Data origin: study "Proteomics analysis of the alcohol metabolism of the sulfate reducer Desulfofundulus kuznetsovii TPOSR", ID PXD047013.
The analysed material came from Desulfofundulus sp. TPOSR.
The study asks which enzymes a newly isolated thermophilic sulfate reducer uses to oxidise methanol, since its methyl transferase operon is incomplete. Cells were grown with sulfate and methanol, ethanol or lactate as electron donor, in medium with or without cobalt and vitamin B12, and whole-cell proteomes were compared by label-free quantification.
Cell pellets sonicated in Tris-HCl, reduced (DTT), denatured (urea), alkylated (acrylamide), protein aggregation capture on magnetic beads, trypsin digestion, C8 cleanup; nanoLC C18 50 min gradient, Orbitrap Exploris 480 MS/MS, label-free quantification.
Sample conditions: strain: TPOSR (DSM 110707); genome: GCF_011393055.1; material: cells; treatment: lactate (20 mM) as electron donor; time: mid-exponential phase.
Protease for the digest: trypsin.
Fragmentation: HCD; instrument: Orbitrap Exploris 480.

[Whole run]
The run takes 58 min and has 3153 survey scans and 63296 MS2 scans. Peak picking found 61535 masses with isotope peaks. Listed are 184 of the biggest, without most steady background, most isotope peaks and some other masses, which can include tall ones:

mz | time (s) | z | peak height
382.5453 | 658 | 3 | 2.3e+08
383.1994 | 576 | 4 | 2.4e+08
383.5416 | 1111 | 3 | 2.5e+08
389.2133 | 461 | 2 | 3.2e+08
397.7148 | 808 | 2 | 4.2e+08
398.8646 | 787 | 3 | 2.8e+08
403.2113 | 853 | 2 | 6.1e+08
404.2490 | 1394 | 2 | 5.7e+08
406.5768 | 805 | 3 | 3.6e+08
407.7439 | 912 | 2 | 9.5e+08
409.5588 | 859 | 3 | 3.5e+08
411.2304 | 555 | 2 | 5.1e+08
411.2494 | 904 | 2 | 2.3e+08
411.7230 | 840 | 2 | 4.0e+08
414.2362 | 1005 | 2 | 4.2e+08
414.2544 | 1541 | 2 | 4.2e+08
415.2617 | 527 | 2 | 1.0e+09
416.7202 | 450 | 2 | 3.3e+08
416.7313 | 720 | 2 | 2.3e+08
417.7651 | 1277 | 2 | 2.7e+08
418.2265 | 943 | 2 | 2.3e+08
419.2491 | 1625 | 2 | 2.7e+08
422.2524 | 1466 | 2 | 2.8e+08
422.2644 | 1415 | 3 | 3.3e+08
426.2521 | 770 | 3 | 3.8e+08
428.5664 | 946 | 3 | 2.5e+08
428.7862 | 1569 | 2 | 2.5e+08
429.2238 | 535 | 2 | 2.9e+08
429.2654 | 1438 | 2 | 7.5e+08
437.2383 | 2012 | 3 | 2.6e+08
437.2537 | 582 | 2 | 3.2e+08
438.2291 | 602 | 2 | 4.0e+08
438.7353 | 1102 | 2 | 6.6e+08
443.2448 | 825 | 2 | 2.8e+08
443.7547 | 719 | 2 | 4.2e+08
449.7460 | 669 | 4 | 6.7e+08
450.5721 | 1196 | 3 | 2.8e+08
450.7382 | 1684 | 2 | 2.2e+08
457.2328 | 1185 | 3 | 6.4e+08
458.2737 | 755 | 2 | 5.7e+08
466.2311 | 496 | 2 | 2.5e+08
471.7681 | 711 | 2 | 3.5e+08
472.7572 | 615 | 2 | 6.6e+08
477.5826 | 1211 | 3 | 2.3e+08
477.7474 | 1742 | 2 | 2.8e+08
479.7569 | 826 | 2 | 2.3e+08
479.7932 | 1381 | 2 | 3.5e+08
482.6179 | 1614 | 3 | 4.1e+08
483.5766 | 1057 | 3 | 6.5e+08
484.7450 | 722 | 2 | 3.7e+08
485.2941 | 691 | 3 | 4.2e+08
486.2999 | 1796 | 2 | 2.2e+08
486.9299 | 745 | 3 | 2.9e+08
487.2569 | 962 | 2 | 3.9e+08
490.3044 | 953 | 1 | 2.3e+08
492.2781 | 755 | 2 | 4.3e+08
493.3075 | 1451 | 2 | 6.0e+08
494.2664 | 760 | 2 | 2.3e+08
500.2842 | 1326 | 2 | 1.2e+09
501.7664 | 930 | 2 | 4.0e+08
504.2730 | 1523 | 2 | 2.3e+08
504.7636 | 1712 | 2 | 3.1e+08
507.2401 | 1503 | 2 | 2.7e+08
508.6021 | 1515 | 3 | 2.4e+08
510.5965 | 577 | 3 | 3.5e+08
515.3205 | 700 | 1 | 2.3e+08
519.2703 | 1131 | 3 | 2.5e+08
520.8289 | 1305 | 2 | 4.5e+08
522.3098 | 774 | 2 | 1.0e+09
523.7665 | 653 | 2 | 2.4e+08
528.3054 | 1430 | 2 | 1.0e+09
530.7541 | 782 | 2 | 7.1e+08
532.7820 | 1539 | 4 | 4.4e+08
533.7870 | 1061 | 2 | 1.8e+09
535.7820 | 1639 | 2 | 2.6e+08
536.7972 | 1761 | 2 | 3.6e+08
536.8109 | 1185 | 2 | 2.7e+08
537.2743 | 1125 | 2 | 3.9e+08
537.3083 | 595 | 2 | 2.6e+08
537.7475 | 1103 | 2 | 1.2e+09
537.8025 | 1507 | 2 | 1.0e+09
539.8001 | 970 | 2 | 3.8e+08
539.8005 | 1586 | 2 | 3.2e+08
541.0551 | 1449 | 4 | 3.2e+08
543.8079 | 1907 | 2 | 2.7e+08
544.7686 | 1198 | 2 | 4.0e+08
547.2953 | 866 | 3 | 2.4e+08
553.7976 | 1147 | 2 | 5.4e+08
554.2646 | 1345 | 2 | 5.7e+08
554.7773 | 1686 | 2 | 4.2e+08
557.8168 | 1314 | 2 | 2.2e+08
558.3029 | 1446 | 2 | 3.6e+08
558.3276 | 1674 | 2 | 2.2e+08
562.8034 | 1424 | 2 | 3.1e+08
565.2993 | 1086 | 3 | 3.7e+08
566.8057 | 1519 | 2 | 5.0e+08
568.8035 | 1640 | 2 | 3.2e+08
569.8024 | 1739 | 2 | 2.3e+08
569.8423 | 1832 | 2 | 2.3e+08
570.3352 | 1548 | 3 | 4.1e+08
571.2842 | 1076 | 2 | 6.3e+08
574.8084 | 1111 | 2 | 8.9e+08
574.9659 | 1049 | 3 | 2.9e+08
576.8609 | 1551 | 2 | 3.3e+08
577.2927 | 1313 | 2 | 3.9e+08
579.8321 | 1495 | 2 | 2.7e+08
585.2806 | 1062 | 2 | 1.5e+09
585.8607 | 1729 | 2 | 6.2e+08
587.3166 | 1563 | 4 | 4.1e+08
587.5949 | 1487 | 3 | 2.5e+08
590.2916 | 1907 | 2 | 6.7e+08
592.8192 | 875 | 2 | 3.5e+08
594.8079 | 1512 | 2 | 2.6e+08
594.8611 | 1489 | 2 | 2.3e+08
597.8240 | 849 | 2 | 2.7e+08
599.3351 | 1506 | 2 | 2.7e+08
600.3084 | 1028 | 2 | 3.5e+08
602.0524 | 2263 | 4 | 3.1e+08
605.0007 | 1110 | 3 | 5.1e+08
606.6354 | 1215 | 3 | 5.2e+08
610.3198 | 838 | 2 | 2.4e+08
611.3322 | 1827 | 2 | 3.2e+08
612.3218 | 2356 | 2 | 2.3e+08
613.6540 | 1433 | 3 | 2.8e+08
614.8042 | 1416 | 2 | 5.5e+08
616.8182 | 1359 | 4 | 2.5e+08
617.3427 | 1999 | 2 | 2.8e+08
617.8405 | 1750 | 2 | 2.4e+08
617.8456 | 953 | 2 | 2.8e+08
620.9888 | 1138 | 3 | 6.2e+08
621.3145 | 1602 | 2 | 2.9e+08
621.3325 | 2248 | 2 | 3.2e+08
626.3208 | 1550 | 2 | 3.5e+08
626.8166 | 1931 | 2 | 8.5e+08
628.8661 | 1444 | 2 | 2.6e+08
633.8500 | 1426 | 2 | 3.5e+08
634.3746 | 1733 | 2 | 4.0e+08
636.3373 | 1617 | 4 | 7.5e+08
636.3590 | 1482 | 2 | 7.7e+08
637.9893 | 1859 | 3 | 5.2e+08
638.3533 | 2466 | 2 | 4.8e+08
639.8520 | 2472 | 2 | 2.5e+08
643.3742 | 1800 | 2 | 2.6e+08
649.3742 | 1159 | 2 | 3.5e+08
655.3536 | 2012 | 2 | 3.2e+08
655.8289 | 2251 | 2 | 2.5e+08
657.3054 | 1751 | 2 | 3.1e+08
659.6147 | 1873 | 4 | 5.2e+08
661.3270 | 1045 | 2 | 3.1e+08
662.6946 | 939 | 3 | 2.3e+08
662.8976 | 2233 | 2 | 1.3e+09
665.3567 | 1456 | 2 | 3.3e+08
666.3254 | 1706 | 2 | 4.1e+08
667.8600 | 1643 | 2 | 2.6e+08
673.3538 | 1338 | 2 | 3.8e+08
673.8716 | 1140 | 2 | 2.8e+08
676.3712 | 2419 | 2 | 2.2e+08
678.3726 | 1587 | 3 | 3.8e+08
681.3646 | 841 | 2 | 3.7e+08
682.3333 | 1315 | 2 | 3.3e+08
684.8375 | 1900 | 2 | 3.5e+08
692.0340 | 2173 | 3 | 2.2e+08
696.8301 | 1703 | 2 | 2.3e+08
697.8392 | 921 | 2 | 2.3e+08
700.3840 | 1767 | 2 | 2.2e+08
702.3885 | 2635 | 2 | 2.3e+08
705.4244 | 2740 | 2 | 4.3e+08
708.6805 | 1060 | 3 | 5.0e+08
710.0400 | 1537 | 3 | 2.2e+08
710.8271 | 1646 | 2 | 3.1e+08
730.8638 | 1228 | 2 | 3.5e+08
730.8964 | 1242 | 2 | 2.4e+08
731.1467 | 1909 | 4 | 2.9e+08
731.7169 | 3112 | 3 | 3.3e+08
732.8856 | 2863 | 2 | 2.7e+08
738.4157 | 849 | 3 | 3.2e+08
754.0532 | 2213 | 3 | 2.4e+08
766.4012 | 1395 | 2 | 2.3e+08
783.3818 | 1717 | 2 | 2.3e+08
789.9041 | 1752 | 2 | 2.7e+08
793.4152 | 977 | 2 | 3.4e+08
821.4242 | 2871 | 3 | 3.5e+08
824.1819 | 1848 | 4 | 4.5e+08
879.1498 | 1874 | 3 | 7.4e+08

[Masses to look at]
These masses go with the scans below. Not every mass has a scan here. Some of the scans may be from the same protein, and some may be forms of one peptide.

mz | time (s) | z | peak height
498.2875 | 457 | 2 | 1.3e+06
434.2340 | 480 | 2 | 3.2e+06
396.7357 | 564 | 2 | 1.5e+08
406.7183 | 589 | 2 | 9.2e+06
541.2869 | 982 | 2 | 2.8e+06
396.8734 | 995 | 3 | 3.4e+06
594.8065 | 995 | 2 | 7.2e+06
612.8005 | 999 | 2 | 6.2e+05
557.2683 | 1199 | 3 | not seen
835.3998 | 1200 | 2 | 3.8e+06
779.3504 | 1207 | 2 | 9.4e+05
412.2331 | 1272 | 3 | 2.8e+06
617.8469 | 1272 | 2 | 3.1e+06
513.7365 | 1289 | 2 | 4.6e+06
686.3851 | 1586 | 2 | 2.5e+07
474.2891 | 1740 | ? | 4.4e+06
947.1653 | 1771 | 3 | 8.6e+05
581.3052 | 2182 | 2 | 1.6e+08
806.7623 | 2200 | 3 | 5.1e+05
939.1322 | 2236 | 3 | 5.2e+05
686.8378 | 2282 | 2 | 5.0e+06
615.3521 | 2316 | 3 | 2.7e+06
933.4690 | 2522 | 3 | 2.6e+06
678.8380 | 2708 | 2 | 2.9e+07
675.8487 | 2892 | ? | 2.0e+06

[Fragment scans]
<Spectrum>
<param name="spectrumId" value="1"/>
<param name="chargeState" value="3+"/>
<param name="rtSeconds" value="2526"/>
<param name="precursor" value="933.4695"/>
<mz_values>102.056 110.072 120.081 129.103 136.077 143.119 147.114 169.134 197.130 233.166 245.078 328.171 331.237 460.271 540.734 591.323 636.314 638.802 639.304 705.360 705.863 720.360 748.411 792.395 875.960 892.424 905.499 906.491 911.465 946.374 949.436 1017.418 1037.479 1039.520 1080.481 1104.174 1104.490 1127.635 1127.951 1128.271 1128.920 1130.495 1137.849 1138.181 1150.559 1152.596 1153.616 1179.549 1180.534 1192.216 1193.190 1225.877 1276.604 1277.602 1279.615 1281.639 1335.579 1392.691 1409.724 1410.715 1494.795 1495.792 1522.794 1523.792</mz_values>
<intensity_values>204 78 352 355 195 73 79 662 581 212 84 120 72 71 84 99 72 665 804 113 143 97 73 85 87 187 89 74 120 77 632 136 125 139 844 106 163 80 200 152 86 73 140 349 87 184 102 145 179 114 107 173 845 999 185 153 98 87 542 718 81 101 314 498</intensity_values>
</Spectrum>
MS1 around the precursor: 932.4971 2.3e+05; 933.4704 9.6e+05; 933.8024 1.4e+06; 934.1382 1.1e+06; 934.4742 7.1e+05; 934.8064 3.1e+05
Best match: FLDEIGVHQIEAGIPVMGGDEMEAIK (confidence 0.99)
From: Homocitrate synthase NifV (SAMN02745219_02409, A0A1M6IT90, Desulfofundulus thermosubterraneus)
Annotated peaks: 102.056 immonium E; 110.072 immonium H; 120.081 immonium F; 129.103 y1-H2O; 147.114 y1; 169.134 int PV-CO; 197.130 int PV; 233.166 a2; 245.078 int DE; 328.171 int PVM; 331.237 y3; 460.271 y4; 540.734 y10(2+); 591.323 y5; 638.802 y12(2+); 639.304 y12(2+)+i; 705.360 b13(2+); 705.863 b13(2+)+i; 720.360 y6; 892.424 y8; 911.465 b8; 949.436 y9; 1039.520 b9; 1080.481 y10; 1152.596 b10; 1179.549 y11; 1276.604 y12; 1277.602 y12+i; 1281.639 b11; 1392.691 b13-NH3; 1409.724 b13; 1494.795 a14; 1495.792 a14+i; 1522.794 b14; 1523.792 b14+i

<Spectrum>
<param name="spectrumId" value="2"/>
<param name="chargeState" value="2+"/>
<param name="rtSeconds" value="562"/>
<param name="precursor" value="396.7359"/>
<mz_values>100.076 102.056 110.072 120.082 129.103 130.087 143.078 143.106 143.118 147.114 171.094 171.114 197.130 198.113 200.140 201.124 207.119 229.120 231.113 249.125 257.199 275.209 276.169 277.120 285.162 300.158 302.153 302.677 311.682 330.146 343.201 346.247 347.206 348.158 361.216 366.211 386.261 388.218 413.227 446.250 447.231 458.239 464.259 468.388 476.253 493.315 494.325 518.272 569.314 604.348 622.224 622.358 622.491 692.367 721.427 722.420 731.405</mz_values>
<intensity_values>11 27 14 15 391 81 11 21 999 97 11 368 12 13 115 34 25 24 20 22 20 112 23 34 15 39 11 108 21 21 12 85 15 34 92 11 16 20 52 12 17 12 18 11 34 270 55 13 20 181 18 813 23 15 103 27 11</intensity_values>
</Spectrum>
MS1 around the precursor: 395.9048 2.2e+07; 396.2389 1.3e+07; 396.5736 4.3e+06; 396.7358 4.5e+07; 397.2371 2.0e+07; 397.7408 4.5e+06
Best match: AVEFAKK (confidence 0.99)
From: Homocitrate synthase NifV (SAMN02745219_02409, A0A1M6IT90, Desulfofundulus thermosubterraneus)
Annotated peaks: 102.056 immonium E; 120.082 immonium F; 129.103 y1-H2O; 130.087 y1-NH3; 143.118 a2; 147.114 y1; 171.114 b2; 200.140 int AK; 201.124 int VE-CO; 229.120 int VE; 249.125 int EF-CO; 257.199 y2-H2O; 275.209 y2; 277.120 int EF; 300.158 b3; 302.677 y5-H2O(2+); 311.682 y5(2+); 330.146 int EFA-H2O; 346.247 y3; 348.158 int EFA; 361.216 y6(2+); 476.253 int EFAK; 493.315 y4; 604.348 y5-H2O; 622.358 y5; 721.427 y6

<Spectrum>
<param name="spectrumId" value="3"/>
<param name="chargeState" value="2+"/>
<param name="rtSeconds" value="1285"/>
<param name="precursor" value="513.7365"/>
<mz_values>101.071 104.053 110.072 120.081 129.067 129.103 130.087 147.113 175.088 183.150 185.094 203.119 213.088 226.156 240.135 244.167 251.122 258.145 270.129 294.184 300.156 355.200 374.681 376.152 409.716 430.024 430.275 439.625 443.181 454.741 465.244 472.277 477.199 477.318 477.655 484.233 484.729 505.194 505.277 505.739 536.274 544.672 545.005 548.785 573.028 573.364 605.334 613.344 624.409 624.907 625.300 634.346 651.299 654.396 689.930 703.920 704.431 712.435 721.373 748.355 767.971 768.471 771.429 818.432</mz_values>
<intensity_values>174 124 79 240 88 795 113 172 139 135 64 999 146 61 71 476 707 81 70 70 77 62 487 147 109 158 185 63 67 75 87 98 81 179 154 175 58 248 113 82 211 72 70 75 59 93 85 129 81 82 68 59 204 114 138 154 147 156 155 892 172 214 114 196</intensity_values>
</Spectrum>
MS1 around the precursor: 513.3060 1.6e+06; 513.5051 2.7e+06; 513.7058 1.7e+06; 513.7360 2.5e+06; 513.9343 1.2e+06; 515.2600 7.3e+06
Best match: FMPDYEPK (confidence 0.98)
From: succinate dehydrogenase (SAMN02745219_01469, A0A1M6FHB4, Desulfofundulus thermosubterraneus)
Annotated peaks: 104.053 immonium M; 120.081 immonium F; 129.103 y1-H2O; 130.087 y1-NH3; 147.113 y1; 226.156 y2-H2O; 244.167 y2; 251.122 a2; 355.200 y3-H2O; 374.681 y6(2+); 376.152 int PDY; 505.194 int PDYE; 536.274 y4; 651.299 y5; 748.355 y6

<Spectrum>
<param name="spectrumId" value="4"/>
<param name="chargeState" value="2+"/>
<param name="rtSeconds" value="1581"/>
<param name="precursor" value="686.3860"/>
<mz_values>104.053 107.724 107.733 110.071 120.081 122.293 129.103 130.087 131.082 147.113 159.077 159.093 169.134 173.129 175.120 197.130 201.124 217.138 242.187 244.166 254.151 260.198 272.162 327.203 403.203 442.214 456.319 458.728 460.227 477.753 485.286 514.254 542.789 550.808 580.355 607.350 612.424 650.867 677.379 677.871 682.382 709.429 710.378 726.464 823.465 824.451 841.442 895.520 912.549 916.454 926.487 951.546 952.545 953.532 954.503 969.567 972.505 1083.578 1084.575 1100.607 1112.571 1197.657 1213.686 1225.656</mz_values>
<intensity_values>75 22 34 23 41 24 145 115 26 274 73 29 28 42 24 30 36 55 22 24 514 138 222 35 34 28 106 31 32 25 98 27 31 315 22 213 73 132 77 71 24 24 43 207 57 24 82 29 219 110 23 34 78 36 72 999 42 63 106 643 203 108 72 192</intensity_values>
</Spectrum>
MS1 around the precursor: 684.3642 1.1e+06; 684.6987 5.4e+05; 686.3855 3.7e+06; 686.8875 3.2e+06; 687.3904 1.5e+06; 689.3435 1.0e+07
Best match: ASIMGWNRPVIK (confidence 0.99)
From: Homocitrate synthase NifV (SAMN02745219_02409, A0A1M6IT90, Desulfofundulus thermosubterraneus)
Annotated peaks: 104.053 immonium M; 129.103 y1-H2O; 130.087 y1-NH3; 131.082 a2; 147.113 y1; 159.077 b2; 159.093 immonium W; 169.134 int PV-CO; 173.129 int SI-CO; 197.130 int PV; 201.124 int SI; 242.187 y2-H2O; 244.166 a3; 254.151 b3-H2O; 260.198 y2; 272.162 b3; 403.203 b4; 442.214 b5-H2O; 456.319 y4; 458.728 b8(2+); 460.227 b5; 485.286 y8(2+); 514.254 int GWNR; 550.808 y9(2+); 607.350 y10(2+); 612.424 y5; 650.867 y11(2+); 677.379 prec-H2O(2+); 677.871 prec-NH3(2+); 726.464 y6; 895.520 y7-NH3; 912.549 y7; 916.454 b8; 952.545 y8-NH3; 969.567 y8; 1083.578 y9-NH3; 1084.575 a10; 1100.607 y9; 1112.571 b10; 1197.657 a11; 1213.686 y10; 1225.656 b11

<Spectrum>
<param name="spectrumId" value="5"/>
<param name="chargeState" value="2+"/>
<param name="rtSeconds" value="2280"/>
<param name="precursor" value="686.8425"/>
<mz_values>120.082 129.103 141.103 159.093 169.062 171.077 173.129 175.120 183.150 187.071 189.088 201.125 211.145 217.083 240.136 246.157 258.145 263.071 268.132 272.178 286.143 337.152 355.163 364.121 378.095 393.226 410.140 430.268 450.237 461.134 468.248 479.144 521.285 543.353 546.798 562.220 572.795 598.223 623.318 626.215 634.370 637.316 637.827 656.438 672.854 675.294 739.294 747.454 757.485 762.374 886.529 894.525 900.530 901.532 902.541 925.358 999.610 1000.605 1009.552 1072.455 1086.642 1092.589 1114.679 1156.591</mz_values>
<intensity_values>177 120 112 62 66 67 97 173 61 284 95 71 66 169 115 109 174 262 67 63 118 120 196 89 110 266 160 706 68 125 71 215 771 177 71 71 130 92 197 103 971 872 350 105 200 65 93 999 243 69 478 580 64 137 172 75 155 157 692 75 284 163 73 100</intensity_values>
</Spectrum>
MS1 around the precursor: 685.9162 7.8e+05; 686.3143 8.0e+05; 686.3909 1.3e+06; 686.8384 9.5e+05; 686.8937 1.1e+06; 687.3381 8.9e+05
Best match: TDM(ox)DFLIQFAR (confidence 0.90)
From: Homocitrate synthase NifV (SAMN02745219_02409, A0A1M6IT90, Desulfofundulus thermosubterraneus)
Annotated peaks: 120.082 immonium F; 175.120 y1; 189.088 a2; 217.083 b2; 246.157 y2; 263.071 int DM(ox); 364.121 b3; 378.095 int DM(ox)D; 393.226 y3; 410.140 int M(ox)DF; 461.134 b4-H2O; 479.144 b4; 521.285 y4; 562.220 b5-CH4SO; 598.223 a5; 626.215 b5; 634.370 y5; 739.294 b6; 747.454 y6; 894.525 y7; 1009.552 y8; 1092.589 y9-CH4SO; 1156.591 y9

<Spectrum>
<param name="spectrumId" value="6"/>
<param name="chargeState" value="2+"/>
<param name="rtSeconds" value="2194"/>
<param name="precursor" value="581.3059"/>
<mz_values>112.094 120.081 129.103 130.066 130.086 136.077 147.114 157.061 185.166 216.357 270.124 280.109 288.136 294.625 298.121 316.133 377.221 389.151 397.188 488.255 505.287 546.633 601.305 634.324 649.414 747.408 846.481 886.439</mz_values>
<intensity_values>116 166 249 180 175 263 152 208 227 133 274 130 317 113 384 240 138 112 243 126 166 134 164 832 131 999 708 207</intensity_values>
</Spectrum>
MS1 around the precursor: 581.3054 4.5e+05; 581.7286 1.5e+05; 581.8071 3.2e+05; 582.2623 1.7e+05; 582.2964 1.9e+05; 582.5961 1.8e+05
Best match: EWVLEQMVK (confidence 0.99)
From: Homocitrate synthase NifV (SAMN02745219_02409, A0A1M6IT90, Desulfofundulus thermosubterraneus)
Annotated peaks: 129.103 y1-H2O; 130.086 y1-NH3; 147.114 y1; 288.136 a2; 298.121 b2-H2O; 316.133 b2; 377.221 y3; 389.151 int EQM; 397.188 b3-H2O; 488.255 y4-NH3; 505.287 y4; 634.324 y5; 747.408 y6; 846.481 y7

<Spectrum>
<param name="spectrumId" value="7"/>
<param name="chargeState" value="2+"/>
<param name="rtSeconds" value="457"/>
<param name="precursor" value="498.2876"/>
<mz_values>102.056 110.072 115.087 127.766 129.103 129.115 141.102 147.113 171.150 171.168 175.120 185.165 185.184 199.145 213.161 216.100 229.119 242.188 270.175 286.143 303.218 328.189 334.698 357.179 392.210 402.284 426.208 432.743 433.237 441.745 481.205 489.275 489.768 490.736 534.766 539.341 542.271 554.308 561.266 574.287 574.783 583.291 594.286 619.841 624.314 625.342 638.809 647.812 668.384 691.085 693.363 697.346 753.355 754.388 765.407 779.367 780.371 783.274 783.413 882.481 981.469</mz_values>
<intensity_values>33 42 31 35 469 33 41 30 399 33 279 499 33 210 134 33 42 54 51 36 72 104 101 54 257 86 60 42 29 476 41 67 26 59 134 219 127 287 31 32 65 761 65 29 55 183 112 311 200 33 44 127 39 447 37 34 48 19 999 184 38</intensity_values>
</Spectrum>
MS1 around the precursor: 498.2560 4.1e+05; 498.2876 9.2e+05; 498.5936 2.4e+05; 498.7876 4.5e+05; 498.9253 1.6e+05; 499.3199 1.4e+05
Best match: LVDEHVKR (confidence 0.99)
From: succinate dehydrogenase (SAMN02745219_01469, A0A1M6FHB4, Desulfofundulus thermosubterraneus)
Annotated peaks: 102.056 immonium E; 110.072 immonium H; 129.115 immonium R; 175.120 y1; 185.165 a2; 213.161 b2; 270.175 y4(2+); 303.218 y2; 328.189 b3; 334.698 y5(2+); 392.210 y6(2+); 402.284 y3; 432.743 y7-H2O(2+); 441.745 y7(2+); 481.205 int VDEH; 489.768 prec-NH3(2+); 539.341 y4; 594.286 b5; 668.384 y5; 693.363 b6; 765.407 y6-H2O; 783.413 y6; 882.481 y7

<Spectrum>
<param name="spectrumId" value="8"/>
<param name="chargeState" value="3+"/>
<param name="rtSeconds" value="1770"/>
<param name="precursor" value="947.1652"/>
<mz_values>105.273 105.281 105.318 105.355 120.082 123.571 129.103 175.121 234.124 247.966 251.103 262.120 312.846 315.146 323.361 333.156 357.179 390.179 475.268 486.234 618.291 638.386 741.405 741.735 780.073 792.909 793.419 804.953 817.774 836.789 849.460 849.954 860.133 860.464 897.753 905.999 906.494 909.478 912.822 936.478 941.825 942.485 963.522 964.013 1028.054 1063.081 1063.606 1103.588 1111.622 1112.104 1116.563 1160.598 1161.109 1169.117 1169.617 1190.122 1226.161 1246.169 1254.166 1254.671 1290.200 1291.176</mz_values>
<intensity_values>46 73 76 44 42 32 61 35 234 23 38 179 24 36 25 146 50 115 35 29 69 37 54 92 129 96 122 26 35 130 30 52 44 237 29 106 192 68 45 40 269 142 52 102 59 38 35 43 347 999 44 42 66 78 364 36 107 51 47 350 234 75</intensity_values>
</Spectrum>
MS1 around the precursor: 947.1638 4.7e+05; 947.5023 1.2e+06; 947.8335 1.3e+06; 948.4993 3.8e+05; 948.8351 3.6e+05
Best match: NFAGIDPAKDLIPVRPTQHYSMGGVR (confidence 0.90)
From: succinate dehydrogenase (SAMN02745219_01469, A0A1M6FHB4, Desulfofundulus thermosubterraneus)
Annotated peaks: 120.082 immonium F; 175.121 y1; 234.124 a2; 262.120 b2; 315.146 b3-H2O; 333.156 b3; 357.179 int AGID; 390.179 b4; 486.234 b5-NH3; 618.291 b6; 638.386 int PAKDLI; 792.909 y14(2+); 849.460 y15(2+); 849.954 y15(2+)+i; 860.133 y24(3+); 905.999 y16(2+); 906.494 y16(2+)+i; 963.522 y17(2+); 1063.081 y19(2+); 1111.622 y20(2+); 1160.598 y21-NH3(2+); 1161.109 b21(2+); 1169.117 y21(2+); 1254.166 y23(2+)

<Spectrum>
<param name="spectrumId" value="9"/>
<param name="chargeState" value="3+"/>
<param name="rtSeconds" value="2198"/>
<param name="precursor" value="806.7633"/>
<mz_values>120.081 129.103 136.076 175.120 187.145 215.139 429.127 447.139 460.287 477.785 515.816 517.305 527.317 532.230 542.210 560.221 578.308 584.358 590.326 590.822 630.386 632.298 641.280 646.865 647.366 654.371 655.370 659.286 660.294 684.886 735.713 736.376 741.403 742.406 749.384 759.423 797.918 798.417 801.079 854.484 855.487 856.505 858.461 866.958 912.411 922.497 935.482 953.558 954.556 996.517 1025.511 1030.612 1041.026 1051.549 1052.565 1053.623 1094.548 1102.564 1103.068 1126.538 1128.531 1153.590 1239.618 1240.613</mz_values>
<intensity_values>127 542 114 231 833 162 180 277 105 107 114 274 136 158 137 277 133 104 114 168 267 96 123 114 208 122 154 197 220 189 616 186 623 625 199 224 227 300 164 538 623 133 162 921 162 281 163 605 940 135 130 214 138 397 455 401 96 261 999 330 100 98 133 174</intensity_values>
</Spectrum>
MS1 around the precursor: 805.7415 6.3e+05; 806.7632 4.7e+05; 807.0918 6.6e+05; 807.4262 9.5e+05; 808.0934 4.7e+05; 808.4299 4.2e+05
Best match: TLPDGREIEDLKEYEGLITAR (confidence 0.99)
From: succinate dehydrogenase (SAMN02745219_01469, A0A1M6FHB4, Desulfofundulus thermosubterraneus)
Annotated peaks: 136.076 immonium Y; 175.120 y1; 187.145 a2; 215.139 b2; 460.287 y4; 590.326 y10(2+); 630.386 y6; 646.865 y11(2+); 742.406 y7-NH3; 759.423 y7; 801.079 prec-NH3(3+); 922.497 y8; 996.517 y17(2+); 1051.549 y9; 1102.564 y19(2+); 1126.538 b10; 1239.618 b11; 1240.613 b11+i

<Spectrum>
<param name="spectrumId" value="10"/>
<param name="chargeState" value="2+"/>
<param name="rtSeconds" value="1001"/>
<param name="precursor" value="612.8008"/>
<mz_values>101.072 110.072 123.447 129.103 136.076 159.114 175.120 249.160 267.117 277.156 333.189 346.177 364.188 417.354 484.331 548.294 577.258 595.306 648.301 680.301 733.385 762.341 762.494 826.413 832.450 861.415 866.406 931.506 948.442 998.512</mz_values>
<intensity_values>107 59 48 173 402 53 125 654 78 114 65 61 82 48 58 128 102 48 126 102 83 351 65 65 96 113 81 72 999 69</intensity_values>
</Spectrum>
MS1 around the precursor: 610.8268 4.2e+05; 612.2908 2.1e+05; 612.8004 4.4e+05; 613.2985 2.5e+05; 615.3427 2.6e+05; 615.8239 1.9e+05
Best match: YISVNAEDASR (confidence 0.99)
From: Homocitrate synthase NifV (SAMN02745219_02409, A0A1M6IT90, Desulfofundulus thermosubterraneus)
Annotated peaks: 136.076 immonium Y; 175.120 y1; 249.160 a2; 277.156 b2; 333.189 y3; 346.177 b3-H2O; 364.188 b3; 577.258 y5; 648.301 y6; 762.341 y7; 861.415 y8; 948.442 y9

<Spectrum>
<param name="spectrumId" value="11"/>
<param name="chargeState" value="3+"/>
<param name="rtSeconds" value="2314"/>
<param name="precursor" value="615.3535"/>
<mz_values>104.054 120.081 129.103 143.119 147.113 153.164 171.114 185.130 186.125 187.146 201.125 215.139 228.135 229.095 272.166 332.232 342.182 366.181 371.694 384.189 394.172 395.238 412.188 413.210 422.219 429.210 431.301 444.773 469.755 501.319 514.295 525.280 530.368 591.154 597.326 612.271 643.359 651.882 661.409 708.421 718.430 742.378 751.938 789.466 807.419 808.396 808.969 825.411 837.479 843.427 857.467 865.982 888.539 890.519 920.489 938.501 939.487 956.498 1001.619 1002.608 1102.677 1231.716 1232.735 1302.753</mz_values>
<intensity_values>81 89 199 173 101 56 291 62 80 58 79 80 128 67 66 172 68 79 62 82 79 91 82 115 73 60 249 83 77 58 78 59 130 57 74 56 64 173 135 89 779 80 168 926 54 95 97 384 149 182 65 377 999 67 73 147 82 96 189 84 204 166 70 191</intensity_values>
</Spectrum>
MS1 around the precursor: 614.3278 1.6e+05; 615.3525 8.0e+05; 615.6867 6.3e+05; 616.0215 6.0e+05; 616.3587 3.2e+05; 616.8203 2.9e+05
Best match: LGGNSLAETIVAGMVVGKK (confidence 0.99)
From: succinate dehydrogenase (SAMN02745219_01469, A0A1M6FHB4, Desulfofundulus thermosubterraneus)
Annotated peaks: 104.054 immonium M; 129.103 y1-H2O; 143.119 a2; 147.113 y1; 171.114 b2; 185.130 int LA; 186.125 int GK; 187.146 int TI-CO; 201.125 int SL; 215.139 int TI; 228.135 b3; 229.095 int GGN; 332.232 y3; 342.182 b4; 395.238 y8(2+); 412.188 b5-NH3; 429.210 b5; 431.301 y4; 444.773 y9(2+); 501.319 y10(2+); 530.368 y5; 643.359 y13-NH3(2+); 651.882 y13(2+); 661.409 y6; 708.421 y14(2+); 718.430 y7; 742.378 b8; 751.938 y15(2+); 789.466 y8; 808.969 y16(2+); 825.411 b9-H2O; 837.479 y17(2+); 843.427 b9; 857.467 y18-NH3(2+); 865.982 y18(2+); 888.539 y9; 938.501 b10-H2O; 939.487 b10-NH3; 956.498 b10; 1001.619 y10; 1102.677 y11; 1231.716 y12; 1302.753 y13

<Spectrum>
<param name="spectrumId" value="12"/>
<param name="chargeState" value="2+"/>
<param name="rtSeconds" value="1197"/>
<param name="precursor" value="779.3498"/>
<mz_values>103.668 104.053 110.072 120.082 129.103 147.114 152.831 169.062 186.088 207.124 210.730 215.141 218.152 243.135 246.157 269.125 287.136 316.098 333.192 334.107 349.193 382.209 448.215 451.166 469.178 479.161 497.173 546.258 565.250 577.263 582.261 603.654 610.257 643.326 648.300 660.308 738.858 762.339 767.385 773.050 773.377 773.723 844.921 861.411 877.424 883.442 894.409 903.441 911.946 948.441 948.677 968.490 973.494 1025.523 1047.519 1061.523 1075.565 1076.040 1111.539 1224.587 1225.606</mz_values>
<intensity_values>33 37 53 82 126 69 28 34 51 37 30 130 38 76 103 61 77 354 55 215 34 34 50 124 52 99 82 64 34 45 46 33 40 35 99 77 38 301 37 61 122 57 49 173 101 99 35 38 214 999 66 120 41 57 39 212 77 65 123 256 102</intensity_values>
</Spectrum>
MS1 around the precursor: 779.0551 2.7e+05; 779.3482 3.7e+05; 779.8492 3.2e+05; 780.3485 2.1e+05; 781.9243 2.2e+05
Against scan 10, this peptide measures about 333.10 Da heavier. Recurring here: that scan's y3, y5, y6, y7, y8 and y9. Moved by the same mass: that scan's b2 to 610.257 (b5 here).
Best match: EGM(ox)YISVNAEDASR (confidence 0.99)
From: Homocitrate synthase NifV (SAMN02745219_02409, A0A1M6IT90, Desulfofundulus thermosubterraneus)
Annotated peaks: 104.053 immonium M; 169.062 b2-H2O; 186.088 int NA; 316.098 b3-H2O; 333.192 y3; 334.107 b3; 448.215 y4; 469.178 a4; 479.161 b4-H2O; 497.173 b4; 546.258 b5-CH4SO; 577.263 y5; 582.261 a5; 610.257 b5; 648.300 y6; 762.339 y7; 861.411 y8; 948.441 y9; 1061.523 y10; 1224.587 y11

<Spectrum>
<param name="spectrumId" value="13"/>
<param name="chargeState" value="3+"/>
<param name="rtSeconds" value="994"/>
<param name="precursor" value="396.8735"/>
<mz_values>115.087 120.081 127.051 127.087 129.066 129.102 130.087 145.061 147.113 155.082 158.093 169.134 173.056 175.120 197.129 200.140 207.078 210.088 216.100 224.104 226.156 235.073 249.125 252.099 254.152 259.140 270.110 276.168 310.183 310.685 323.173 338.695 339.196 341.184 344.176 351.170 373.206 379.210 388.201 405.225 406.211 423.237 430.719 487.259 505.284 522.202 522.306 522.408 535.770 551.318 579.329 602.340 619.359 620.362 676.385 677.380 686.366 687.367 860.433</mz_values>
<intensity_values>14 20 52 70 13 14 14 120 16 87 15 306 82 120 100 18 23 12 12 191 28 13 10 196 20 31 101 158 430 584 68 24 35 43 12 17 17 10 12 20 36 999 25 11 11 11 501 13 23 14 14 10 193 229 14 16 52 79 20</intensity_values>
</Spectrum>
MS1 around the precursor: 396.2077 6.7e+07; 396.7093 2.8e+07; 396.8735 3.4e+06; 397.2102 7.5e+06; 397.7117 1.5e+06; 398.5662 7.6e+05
Best match: TNIDGHAYGLK (confidence 0.90)
From: succinate dehydrogenase (SAMN02745219_01469, A0A1M6FHB4, Desulfofundulus thermosubterraneus)
Annotated peaks: 129.102 y1-H2O; 130.087 y1-NH3; 147.113 y1; 216.100 b2; 276.168 y5(2+); 373.206 y7(2+); 430.719 y8(2+); 487.259 y9(2+); 535.770 y10-NH3(2+); 551.318 y5; 860.433 y8
Apparently also in the isolation window: DGPVFTR, charge 2, m/z 396.21; its peaks: 173.056 b2; 175.120 y1; 270.110 b3; 423.237 y3; 522.306 y4; 619.359 y5; 676.385 y6

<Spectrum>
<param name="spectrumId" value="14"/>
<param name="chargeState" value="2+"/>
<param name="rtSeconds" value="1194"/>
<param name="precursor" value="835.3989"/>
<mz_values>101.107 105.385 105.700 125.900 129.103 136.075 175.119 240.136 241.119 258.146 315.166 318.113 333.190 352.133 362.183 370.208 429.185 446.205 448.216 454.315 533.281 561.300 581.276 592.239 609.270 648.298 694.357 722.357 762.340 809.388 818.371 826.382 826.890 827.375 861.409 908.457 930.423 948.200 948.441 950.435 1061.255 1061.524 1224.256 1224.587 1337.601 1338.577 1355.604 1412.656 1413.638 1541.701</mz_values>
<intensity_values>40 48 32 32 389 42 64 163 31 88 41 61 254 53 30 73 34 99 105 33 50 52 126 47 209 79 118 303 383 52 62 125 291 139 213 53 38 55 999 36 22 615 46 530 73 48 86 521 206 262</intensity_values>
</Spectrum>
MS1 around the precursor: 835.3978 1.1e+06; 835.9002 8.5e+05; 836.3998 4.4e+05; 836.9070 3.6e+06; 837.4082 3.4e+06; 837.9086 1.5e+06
Compared with scan 10, this peptide measures about 445.20 Da heavier. Recurring here: scan 10's y1, y3, y6, y7, y8 and y9. Moved by the same mass: scan 10's b2 to 722.357 (b6 here), b3 to 809.388 (b7 here).
Best match: KEGMYISVNAEDASR (confidence 0.99)
From: Homocitrate synthase NifV (SAMN02745219_02409, A0A1M6IT90, Desulfofundulus thermosubterraneus)
Annotated peaks: 101.107 a1; 136.075 immonium Y; 175.119 y1; 240.136 b2-H2O; 241.119 b2-NH3; 258.146 b2; 315.166 b3; 318.113 int EGM; 333.190 y3; 352.133 int GMY; 429.185 b4-NH3; 446.205 b4; 448.216 y4; 581.276 a5; 592.239 b5-NH3; 609.270 b5; 648.298 y6; 694.357 a6; 722.357 b6; 762.340 y7; 809.388 b7; 826.890 prec-NH3(2+); 861.409 y8; 908.457 b8; 930.423 y9-H2O; 948.441 y9; 1061.524 y10; 1224.587 y11; 1337.601 b12; 1412.656 y13; 1541.701 y14

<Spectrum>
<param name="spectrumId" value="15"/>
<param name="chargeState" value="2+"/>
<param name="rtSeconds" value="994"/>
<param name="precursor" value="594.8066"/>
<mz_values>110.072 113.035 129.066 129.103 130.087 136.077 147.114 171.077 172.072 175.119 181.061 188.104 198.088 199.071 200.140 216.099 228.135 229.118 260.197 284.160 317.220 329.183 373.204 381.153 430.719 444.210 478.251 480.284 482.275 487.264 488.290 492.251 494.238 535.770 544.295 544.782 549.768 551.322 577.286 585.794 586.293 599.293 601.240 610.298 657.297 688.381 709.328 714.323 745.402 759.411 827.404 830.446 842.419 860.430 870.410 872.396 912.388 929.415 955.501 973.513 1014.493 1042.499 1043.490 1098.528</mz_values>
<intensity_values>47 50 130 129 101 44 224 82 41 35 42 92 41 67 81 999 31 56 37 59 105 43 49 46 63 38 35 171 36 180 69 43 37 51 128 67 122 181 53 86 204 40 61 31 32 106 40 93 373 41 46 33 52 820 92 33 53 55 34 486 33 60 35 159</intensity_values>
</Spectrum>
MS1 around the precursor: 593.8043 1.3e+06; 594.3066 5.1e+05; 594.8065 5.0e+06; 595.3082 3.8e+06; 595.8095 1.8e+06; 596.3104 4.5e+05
The same neutral mass as scan 13, at another charge and at about the same time. The peaks in common include scan 13's b2, y1, y5, y7(2+), y8, y8(2+) and y9(2+).
Best match: TNIDGHAYGLK (confidence 0.99)
From: succinate dehydrogenase (SAMN02745219_01469, A0A1M6FHB4, Desulfofundulus thermosubterraneus)
Annotated peaks: 110.072 immonium H; 129.103 y1-H2O; 130.087 y1-NH3; 136.077 immonium Y; 147.114 y1; 188.104 a2; 198.088 b2-H2O; 199.071 b2-NH3; 200.140 int NI-CO; 216.099 b2; 228.135 int NI; 229.118 int ID; 260.197 y2; 317.220 y3; 329.183 b3; 373.204 y7(2+); 381.153 int DGHA; 430.719 y8(2+); 444.210 b4; 478.251 y9-H2O(2+); 480.284 y4; 487.264 y9(2+); 535.770 y10-NH3(2+); 551.322 y5; 586.293 prec-NH3(2+); 688.381 y6; 709.328 b7; 745.402 y7; 842.419 y8-H2O; 860.430 y8; 872.396 b8; 912.388 b9-NH3; 929.415 b9; 955.501 y9-H2O; 973.513 y9; 1042.499 b10

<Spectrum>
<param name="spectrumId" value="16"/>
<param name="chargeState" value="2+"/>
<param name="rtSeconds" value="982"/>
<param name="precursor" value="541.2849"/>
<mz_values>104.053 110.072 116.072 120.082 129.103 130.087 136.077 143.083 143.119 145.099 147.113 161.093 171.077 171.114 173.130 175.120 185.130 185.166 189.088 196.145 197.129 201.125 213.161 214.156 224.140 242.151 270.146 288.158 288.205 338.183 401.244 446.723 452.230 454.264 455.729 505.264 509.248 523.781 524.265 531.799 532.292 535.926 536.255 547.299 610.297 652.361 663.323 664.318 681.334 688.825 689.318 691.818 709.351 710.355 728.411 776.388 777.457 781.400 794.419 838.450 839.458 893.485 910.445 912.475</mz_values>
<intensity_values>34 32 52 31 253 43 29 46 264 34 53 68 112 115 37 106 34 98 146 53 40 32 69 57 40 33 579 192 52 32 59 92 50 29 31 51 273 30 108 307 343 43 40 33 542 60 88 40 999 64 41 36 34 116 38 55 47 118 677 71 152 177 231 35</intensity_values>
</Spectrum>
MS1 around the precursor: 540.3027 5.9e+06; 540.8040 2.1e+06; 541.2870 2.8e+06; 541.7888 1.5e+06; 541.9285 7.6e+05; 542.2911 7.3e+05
Best match: STVIATGGYGR (confidence 0.90)
From: succinate dehydrogenase (SAMN02745219_01469, A0A1M6FHB4, Desulfofundulus thermosubterraneus)
Annotated peaks: 136.077 immonium Y; 161.093 a2; 171.077 b2-H2O; 173.130 int TV-CO; 175.120 y1; 185.130 int IA; 185.166 int VI-CO; 189.088 b2; 201.125 int TV; 213.161 int VI; 270.146 b3-H2O; 288.158 b3; 401.244 b4; 452.230 y4; 454.264 b5-H2O; 509.248 y5; 610.297 y6; 663.323 y7-H2O; 681.334 y7; 794.419 y8; 893.485 y9

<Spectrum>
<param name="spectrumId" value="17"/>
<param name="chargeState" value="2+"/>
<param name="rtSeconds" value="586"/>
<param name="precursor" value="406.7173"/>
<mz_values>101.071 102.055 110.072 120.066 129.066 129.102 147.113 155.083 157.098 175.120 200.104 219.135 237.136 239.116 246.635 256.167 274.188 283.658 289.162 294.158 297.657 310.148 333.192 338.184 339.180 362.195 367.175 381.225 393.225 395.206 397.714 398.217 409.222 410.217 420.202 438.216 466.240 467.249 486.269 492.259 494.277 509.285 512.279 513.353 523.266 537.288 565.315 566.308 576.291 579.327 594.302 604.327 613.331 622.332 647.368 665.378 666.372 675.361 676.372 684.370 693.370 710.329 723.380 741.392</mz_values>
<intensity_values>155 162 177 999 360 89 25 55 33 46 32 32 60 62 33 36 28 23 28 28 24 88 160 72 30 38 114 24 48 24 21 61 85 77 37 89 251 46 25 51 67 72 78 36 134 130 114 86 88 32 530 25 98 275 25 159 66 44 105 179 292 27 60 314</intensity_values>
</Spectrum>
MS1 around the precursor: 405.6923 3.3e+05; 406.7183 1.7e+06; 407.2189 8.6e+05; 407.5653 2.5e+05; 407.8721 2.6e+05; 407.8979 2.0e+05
Best match: AGATHVGVT (confidence 0.99)
From: Homocitrate synthase NifV (SAMN02745219_02409, A0A1M6IT90, Desulfofundulus thermosubterraneus)
Annotated peaks: 101.071 a2; 102.055 y1-H2O; 110.072 immonium H; 120.066 y1; 129.066 b2; 129.102 int VG-CO; 157.098 int VG; 200.104 b3; 219.135 y2; 237.136 int HV; 239.116 int TH; 256.167 int VGV; 294.158 int HVG; 297.657 b7(2+); 338.184 b8-H2O(2+); 362.195 y8-H2O(2+); 367.175 int GATH; 393.225 int HVGV; 395.206 int THVG; 397.714 prec-H2O(2+); 409.222 int ATHV; 410.217 a5; 420.202 b5-H2O; 438.216 b5; 494.277 y5-H2O; 509.285 a6; 512.279 y5; 537.288 b6; 566.308 a7; 576.291 b7-H2O; 594.302 b7; 613.331 y6; 665.378 a8; 675.361 b8-H2O; 684.370 y7; 693.370 b8; 723.380 y8-H2O; 741.392 y8

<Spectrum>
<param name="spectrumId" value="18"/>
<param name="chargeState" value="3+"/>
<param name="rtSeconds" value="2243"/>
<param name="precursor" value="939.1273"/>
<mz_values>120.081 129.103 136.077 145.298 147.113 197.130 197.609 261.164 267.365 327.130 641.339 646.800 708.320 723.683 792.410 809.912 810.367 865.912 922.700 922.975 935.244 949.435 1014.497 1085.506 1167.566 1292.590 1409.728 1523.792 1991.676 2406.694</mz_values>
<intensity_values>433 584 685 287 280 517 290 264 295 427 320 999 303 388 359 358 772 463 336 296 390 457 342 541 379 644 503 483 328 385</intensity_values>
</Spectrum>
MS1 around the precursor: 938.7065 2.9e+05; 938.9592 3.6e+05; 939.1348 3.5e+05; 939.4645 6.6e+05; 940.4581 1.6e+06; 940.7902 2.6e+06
Best match: FLDEIGVHQIEAGIPVM(ox)GGDEMEAIK as its M+1 isotope (confidence 0.40) or FLDEIGVHQ(deam)IEAGIPVM(ox)GGDEMEAIK (confidence 0.15) or another sequence or form (confidence 0.45)
From: Homocitrate synthase NifV (SAMN02745219_02409, A0A1M6IT90, Desulfofundulus thermosubterraneus), if the peptide is right
Annotated peaks (best match): 120.081 immonium F; 129.103 y1-H2O; 147.113 y1; 261.164 b2; 641.339 b11(2+); 646.800 y12(2+); 949.435 y9; 1292.590 y12; 1409.728 b13

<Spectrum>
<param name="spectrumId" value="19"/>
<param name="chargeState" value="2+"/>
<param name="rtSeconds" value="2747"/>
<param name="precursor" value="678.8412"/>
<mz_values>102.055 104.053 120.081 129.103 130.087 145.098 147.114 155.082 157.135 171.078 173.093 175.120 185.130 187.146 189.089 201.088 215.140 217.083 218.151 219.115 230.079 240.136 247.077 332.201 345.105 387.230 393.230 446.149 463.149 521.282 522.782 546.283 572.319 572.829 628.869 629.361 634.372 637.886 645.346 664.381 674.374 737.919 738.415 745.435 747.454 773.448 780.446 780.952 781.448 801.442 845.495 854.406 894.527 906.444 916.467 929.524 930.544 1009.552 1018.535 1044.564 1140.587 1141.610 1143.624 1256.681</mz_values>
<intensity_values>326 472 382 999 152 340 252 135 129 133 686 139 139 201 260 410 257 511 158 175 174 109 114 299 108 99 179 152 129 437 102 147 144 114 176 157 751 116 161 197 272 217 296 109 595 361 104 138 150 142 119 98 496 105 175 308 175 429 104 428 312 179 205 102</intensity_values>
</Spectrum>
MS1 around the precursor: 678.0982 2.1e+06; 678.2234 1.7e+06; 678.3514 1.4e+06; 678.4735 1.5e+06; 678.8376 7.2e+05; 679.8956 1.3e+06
Relative to scan 5, this peptide measures about 16.00 Da lighter. The peaks in common include scan 5's b2, y1, y3, y4, y5, y6, y7 and y8. Moved by the same mass: that scan's b4 to 463.149, y9 to 1140.587.
Best match: TDMDFLIQFAR (confidence 0.99)
From: Homocitrate synthase NifV (SAMN02745219_02409, A0A1M6IT90, Desulfofundulus thermosubterraneus)
Annotated peaks: 104.053 immonium M; 120.081 immonium F; 175.120 y1; 189.089 a2; 217.083 b2; 393.230 y3; 463.149 b4; 521.282 y4; 634.372 y5; 747.454 y6; 894.527 y7; 1009.552 y8; 1140.587 y9
Apparently also in the isolation window: GGDDTLFALVDGVVSFHRK, charge 3, m/z 678.36; its peaks: 147.114 y1; 230.079 b3; 345.105 b4; 674.374 y5; 773.448 y6; 1044.564 y9

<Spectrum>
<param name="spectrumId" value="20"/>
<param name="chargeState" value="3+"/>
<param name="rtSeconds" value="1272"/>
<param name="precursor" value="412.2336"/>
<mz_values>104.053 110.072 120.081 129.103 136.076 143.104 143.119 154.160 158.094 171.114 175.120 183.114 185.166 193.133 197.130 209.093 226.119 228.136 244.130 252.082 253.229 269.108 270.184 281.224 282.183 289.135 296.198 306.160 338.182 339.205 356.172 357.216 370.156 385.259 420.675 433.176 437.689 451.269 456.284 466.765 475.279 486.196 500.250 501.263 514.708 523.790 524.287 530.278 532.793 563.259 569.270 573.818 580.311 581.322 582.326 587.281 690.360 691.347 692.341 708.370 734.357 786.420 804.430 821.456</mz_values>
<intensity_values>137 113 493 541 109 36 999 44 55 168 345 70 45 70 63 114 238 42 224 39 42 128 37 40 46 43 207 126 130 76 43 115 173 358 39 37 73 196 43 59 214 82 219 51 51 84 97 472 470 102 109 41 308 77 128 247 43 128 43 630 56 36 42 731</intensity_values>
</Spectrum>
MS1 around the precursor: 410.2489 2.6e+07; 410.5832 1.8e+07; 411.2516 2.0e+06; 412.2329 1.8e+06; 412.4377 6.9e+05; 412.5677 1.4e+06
Best match: AVDKLQELYR (confidence 0.99)
From: succinate dehydrogenase (SAMN02745219_01469, A0A1M6FHB4, Desulfofundulus thermosubterraneus)
Annotated peaks: 136.076 immonium Y; 143.119 a2; 158.094 y1-NH3; 171.114 b2; 175.120 y1; 244.130 int DK; 338.182 y2; 357.216 int DKL; 451.269 y3; 456.284 int VDKL; 466.765 y7-NH3(2+); 475.279 y7(2+); 523.790 y8-H2O(2+); 524.287 y8-H2O(2+)+i; 532.793 y8(2+); 573.818 y9-NH3(2+); 580.311 y4; 582.326 y9(2+); 690.360 y5-H2O; 691.347 y5-NH3; 708.370 y5; 804.430 y6-NH3; 821.456 y6

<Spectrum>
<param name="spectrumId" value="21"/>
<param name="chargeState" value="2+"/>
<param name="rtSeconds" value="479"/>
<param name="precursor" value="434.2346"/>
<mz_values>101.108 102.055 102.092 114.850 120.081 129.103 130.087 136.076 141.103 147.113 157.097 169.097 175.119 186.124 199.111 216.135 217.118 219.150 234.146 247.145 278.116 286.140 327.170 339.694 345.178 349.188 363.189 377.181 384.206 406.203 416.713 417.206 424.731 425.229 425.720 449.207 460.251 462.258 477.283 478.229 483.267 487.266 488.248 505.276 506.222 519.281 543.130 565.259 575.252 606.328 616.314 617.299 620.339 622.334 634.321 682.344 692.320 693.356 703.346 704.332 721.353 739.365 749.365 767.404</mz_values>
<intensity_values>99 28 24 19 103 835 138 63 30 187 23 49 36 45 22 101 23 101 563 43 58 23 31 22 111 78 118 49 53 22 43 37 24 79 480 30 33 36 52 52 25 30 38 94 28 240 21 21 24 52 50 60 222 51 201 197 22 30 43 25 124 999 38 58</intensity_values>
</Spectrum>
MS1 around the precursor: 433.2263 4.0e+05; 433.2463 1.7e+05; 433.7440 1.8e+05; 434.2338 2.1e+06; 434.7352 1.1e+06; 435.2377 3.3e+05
Best match: KGYGVESK (confidence 0.99)
From: succinate dehydrogenase (SAMN02745219_01469, A0A1M6FHB4, Desulfofundulus thermosubterraneus)
Annotated peaks: 101.108 a1; 102.055 immonium E; 129.103 y1-H2O; 130.087 y1-NH3; 136.076 immonium Y; 147.113 y1; 157.097 int GV; 169.097 b2-NH3; 186.124 b2; 216.135 y2-H2O; 217.118 y2-NH3; 234.146 y2; 278.116 int GYG; 286.140 int GVE; 345.178 y3-H2O; 349.188 b3; 363.189 y3; 377.181 int GYGV; 425.229 prec-H2O(2+); 425.720 prec-NH3(2+); 449.207 int YGVE; 462.258 y4; 477.283 a5; 487.266 b5-H2O; 488.248 b5-NH3; 505.276 b5; 519.281 y5; 606.328 a6; 616.314 b6-H2O; 617.299 b6-NH3; 634.321 b6; 682.344 y6; 693.356 a7; 703.346 b7-H2O; 704.332 b7-NH3; 721.353 b7; 739.365 y7

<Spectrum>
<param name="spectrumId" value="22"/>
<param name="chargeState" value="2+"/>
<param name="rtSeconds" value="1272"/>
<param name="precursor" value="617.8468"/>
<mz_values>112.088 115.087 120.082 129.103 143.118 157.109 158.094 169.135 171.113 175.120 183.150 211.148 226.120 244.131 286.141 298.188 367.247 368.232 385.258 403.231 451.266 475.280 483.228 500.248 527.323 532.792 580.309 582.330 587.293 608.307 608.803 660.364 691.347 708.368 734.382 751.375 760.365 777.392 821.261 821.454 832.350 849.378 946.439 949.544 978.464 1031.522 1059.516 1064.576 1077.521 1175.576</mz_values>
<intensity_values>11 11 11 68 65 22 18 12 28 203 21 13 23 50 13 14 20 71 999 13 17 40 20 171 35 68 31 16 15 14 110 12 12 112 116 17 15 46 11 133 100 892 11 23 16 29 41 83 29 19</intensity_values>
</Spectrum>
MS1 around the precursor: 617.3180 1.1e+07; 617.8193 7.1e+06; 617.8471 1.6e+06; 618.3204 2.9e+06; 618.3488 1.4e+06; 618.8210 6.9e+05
The same neutral mass as scan 20, at another charge and at about the same time. Shared peaks include scan 20's y1, y3, y4, y5, y6, y7(2+), y8(2+) and y9(2+).
Best match: AVDKLQELYR (confidence 0.99)
From: succinate dehydrogenase (SAMN02745219_01469, A0A1M6FHB4, Desulfofundulus thermosubterraneus)
Annotated peaks: 112.088 immonium R-NH3; 143.118 a2; 157.109 y1-H2O; 158.094 y1-NH3; 171.113 b2; 175.120 y1; 286.141 b3; 451.266 y3; 475.280 y7(2+); 527.323 b5; 532.792 y8(2+); 580.309 y4; 582.330 y9(2+); 691.347 y5-NH3; 708.368 y5; 821.454 y6; 949.544 y7; 1064.576 y8

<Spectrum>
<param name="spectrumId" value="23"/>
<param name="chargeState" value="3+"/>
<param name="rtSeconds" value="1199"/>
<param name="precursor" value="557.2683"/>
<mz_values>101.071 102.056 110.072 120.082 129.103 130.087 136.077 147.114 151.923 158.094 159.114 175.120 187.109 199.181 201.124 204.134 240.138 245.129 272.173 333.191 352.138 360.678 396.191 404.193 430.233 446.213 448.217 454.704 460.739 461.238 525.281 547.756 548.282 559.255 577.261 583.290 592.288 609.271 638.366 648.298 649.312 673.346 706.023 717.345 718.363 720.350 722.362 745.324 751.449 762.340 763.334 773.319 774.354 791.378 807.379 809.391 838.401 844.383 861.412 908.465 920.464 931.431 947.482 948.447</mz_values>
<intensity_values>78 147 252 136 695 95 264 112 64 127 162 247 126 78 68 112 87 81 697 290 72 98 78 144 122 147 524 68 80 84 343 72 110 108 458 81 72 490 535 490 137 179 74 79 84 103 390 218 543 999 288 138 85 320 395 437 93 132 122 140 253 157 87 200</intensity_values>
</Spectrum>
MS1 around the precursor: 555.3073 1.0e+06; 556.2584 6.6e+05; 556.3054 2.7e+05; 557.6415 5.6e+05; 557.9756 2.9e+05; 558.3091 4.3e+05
Same neutral mass as scan 14, in a different charge state and at about the same time. Recurring here: scan 14's b8, y1, y3, y4, y6, y7, y8 and y9.
Best match: KEGMYISVNAEDASR (confidence 0.99)
From: Homocitrate synthase NifV (SAMN02745219_02409, A0A1M6IT90, Desulfofundulus thermosubterraneus)
Annotated peaks: 102.056 immonium E; 136.077 immonium Y; 158.094 y1-NH3; 159.114 int SV-CO; 175.120 y1; 187.109 int SV; 201.124 int IS; 240.138 b2-H2O; 245.129 y2-NH3; 333.191 y3; 352.138 int GMY; 396.191 b7-H2O(2+); 446.213 b4; 448.217 y4; 559.255 y5-H2O; 577.261 y5; 609.271 b5; 648.298 y6; 722.362 b6; 745.324 y7-NH3; 762.340 y7; 791.378 b7-H2O; 809.391 b7; 844.383 y8-NH3; 861.412 y8; 908.465 b8; 931.431 y9-NH3; 948.447 y9

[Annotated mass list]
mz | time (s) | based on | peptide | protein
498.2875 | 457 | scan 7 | LVDEHVKR | succinate dehydrogenase (A0A1M6FHB4)
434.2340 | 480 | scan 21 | KGYGVESK | succinate dehydrogenase (A0A1M6FHB4)
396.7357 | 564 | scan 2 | AVEFAKK | Homocitrate synthase NifV (A0A1M6IT90)
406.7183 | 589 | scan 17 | AGATHVGVT | Homocitrate synthase NifV (A0A1M6IT90)
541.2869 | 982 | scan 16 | STVIATGGYGR | succinate dehydrogenase (A0A1M6FHB4)
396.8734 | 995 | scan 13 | TNIDGHAYGLK | succinate dehydrogenase (A0A1M6FHB4)
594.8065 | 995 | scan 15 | TNIDGHAYGLK | succinate dehydrogenase (A0A1M6FHB4)
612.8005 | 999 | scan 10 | YISVNAEDASR | Homocitrate synthase NifV (A0A1M6IT90)
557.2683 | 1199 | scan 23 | KEGMYISVNAEDASR | Homocitrate synthase NifV (A0A1M6IT90)
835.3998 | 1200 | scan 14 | KEGMYISVNAEDASR | Homocitrate synthase NifV (A0A1M6IT90)
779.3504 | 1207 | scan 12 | EGM(ox)YISVNAEDASR | Homocitrate synthase NifV (A0A1M6IT90)
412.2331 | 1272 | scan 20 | AVDKLQELYR | succinate dehydrogenase (A0A1M6FHB4)
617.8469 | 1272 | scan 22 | AVDKLQELYR | succinate dehydrogenase (A0A1M6FHB4)
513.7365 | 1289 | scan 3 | FMPDYEPK | succinate dehydrogenase (A0A1M6FHB4)
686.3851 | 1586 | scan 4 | ASIMGWNRPVIK | Homocitrate synthase NifV (A0A1M6IT90)
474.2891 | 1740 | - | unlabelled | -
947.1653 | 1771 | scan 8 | NFAGIDPAKDLIPVRPTQHYSMGGVR | succinate dehydrogenase (A0A1M6FHB4)
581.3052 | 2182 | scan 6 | EWVLEQMVK | Homocitrate synthase NifV (A0A1M6IT90)
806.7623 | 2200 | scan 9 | TLPDGREIEDLKEYEGLITAR | succinate dehydrogenase (A0A1M6FHB4)
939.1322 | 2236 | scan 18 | FLDEIGVHQIEAGIPVM(ox)GGDEMEAIK as its M+1 isotope (only a guess) | Homocitrate synthase NifV (A0A1M6IT90), if the peptide is right
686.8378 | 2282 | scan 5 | TDM(ox)DFLIQFAR | Homocitrate synthase NifV (A0A1M6IT90)
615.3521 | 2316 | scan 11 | LGGNSLAETIVAGMVVGKK | succinate dehydrogenase (A0A1M6FHB4)
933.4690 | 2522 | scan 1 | FLDEIGVHQIEAGIPVMGGDEMEAIK | Homocitrate synthase NifV (A0A1M6IT90)
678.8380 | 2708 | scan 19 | TDMDFLIQFAR | Homocitrate synthase NifV (A0A1M6IT90)
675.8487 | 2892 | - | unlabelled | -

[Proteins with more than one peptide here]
- Scans 1, 2, 4, 5, 6, 10, 12, 14, 17, 19 and 23: 9 peptides of Homocitrate synthase NifV (SAMN02745219_02409, A0A1M6IT90, Desulfofundulus thermosubterraneus). These scans cover residues 47-72, 81-92, 125-165 and 225-233 of its 388 residues. Scan 18 may belong here too.
- Scans 3, 7, 8, 9, 11, 13, 15, 16, 20, 21 and 22: 9 peptides of succinate dehydrogenase (SAMN02745219_01469, A0A1M6FHB4, Desulfofundulus thermosubterraneus). These scans cover residues 119-139, 211-221, 287-294, 314-321, 351-387, 406-424, 440-447 and 492-501 of its 611 residues.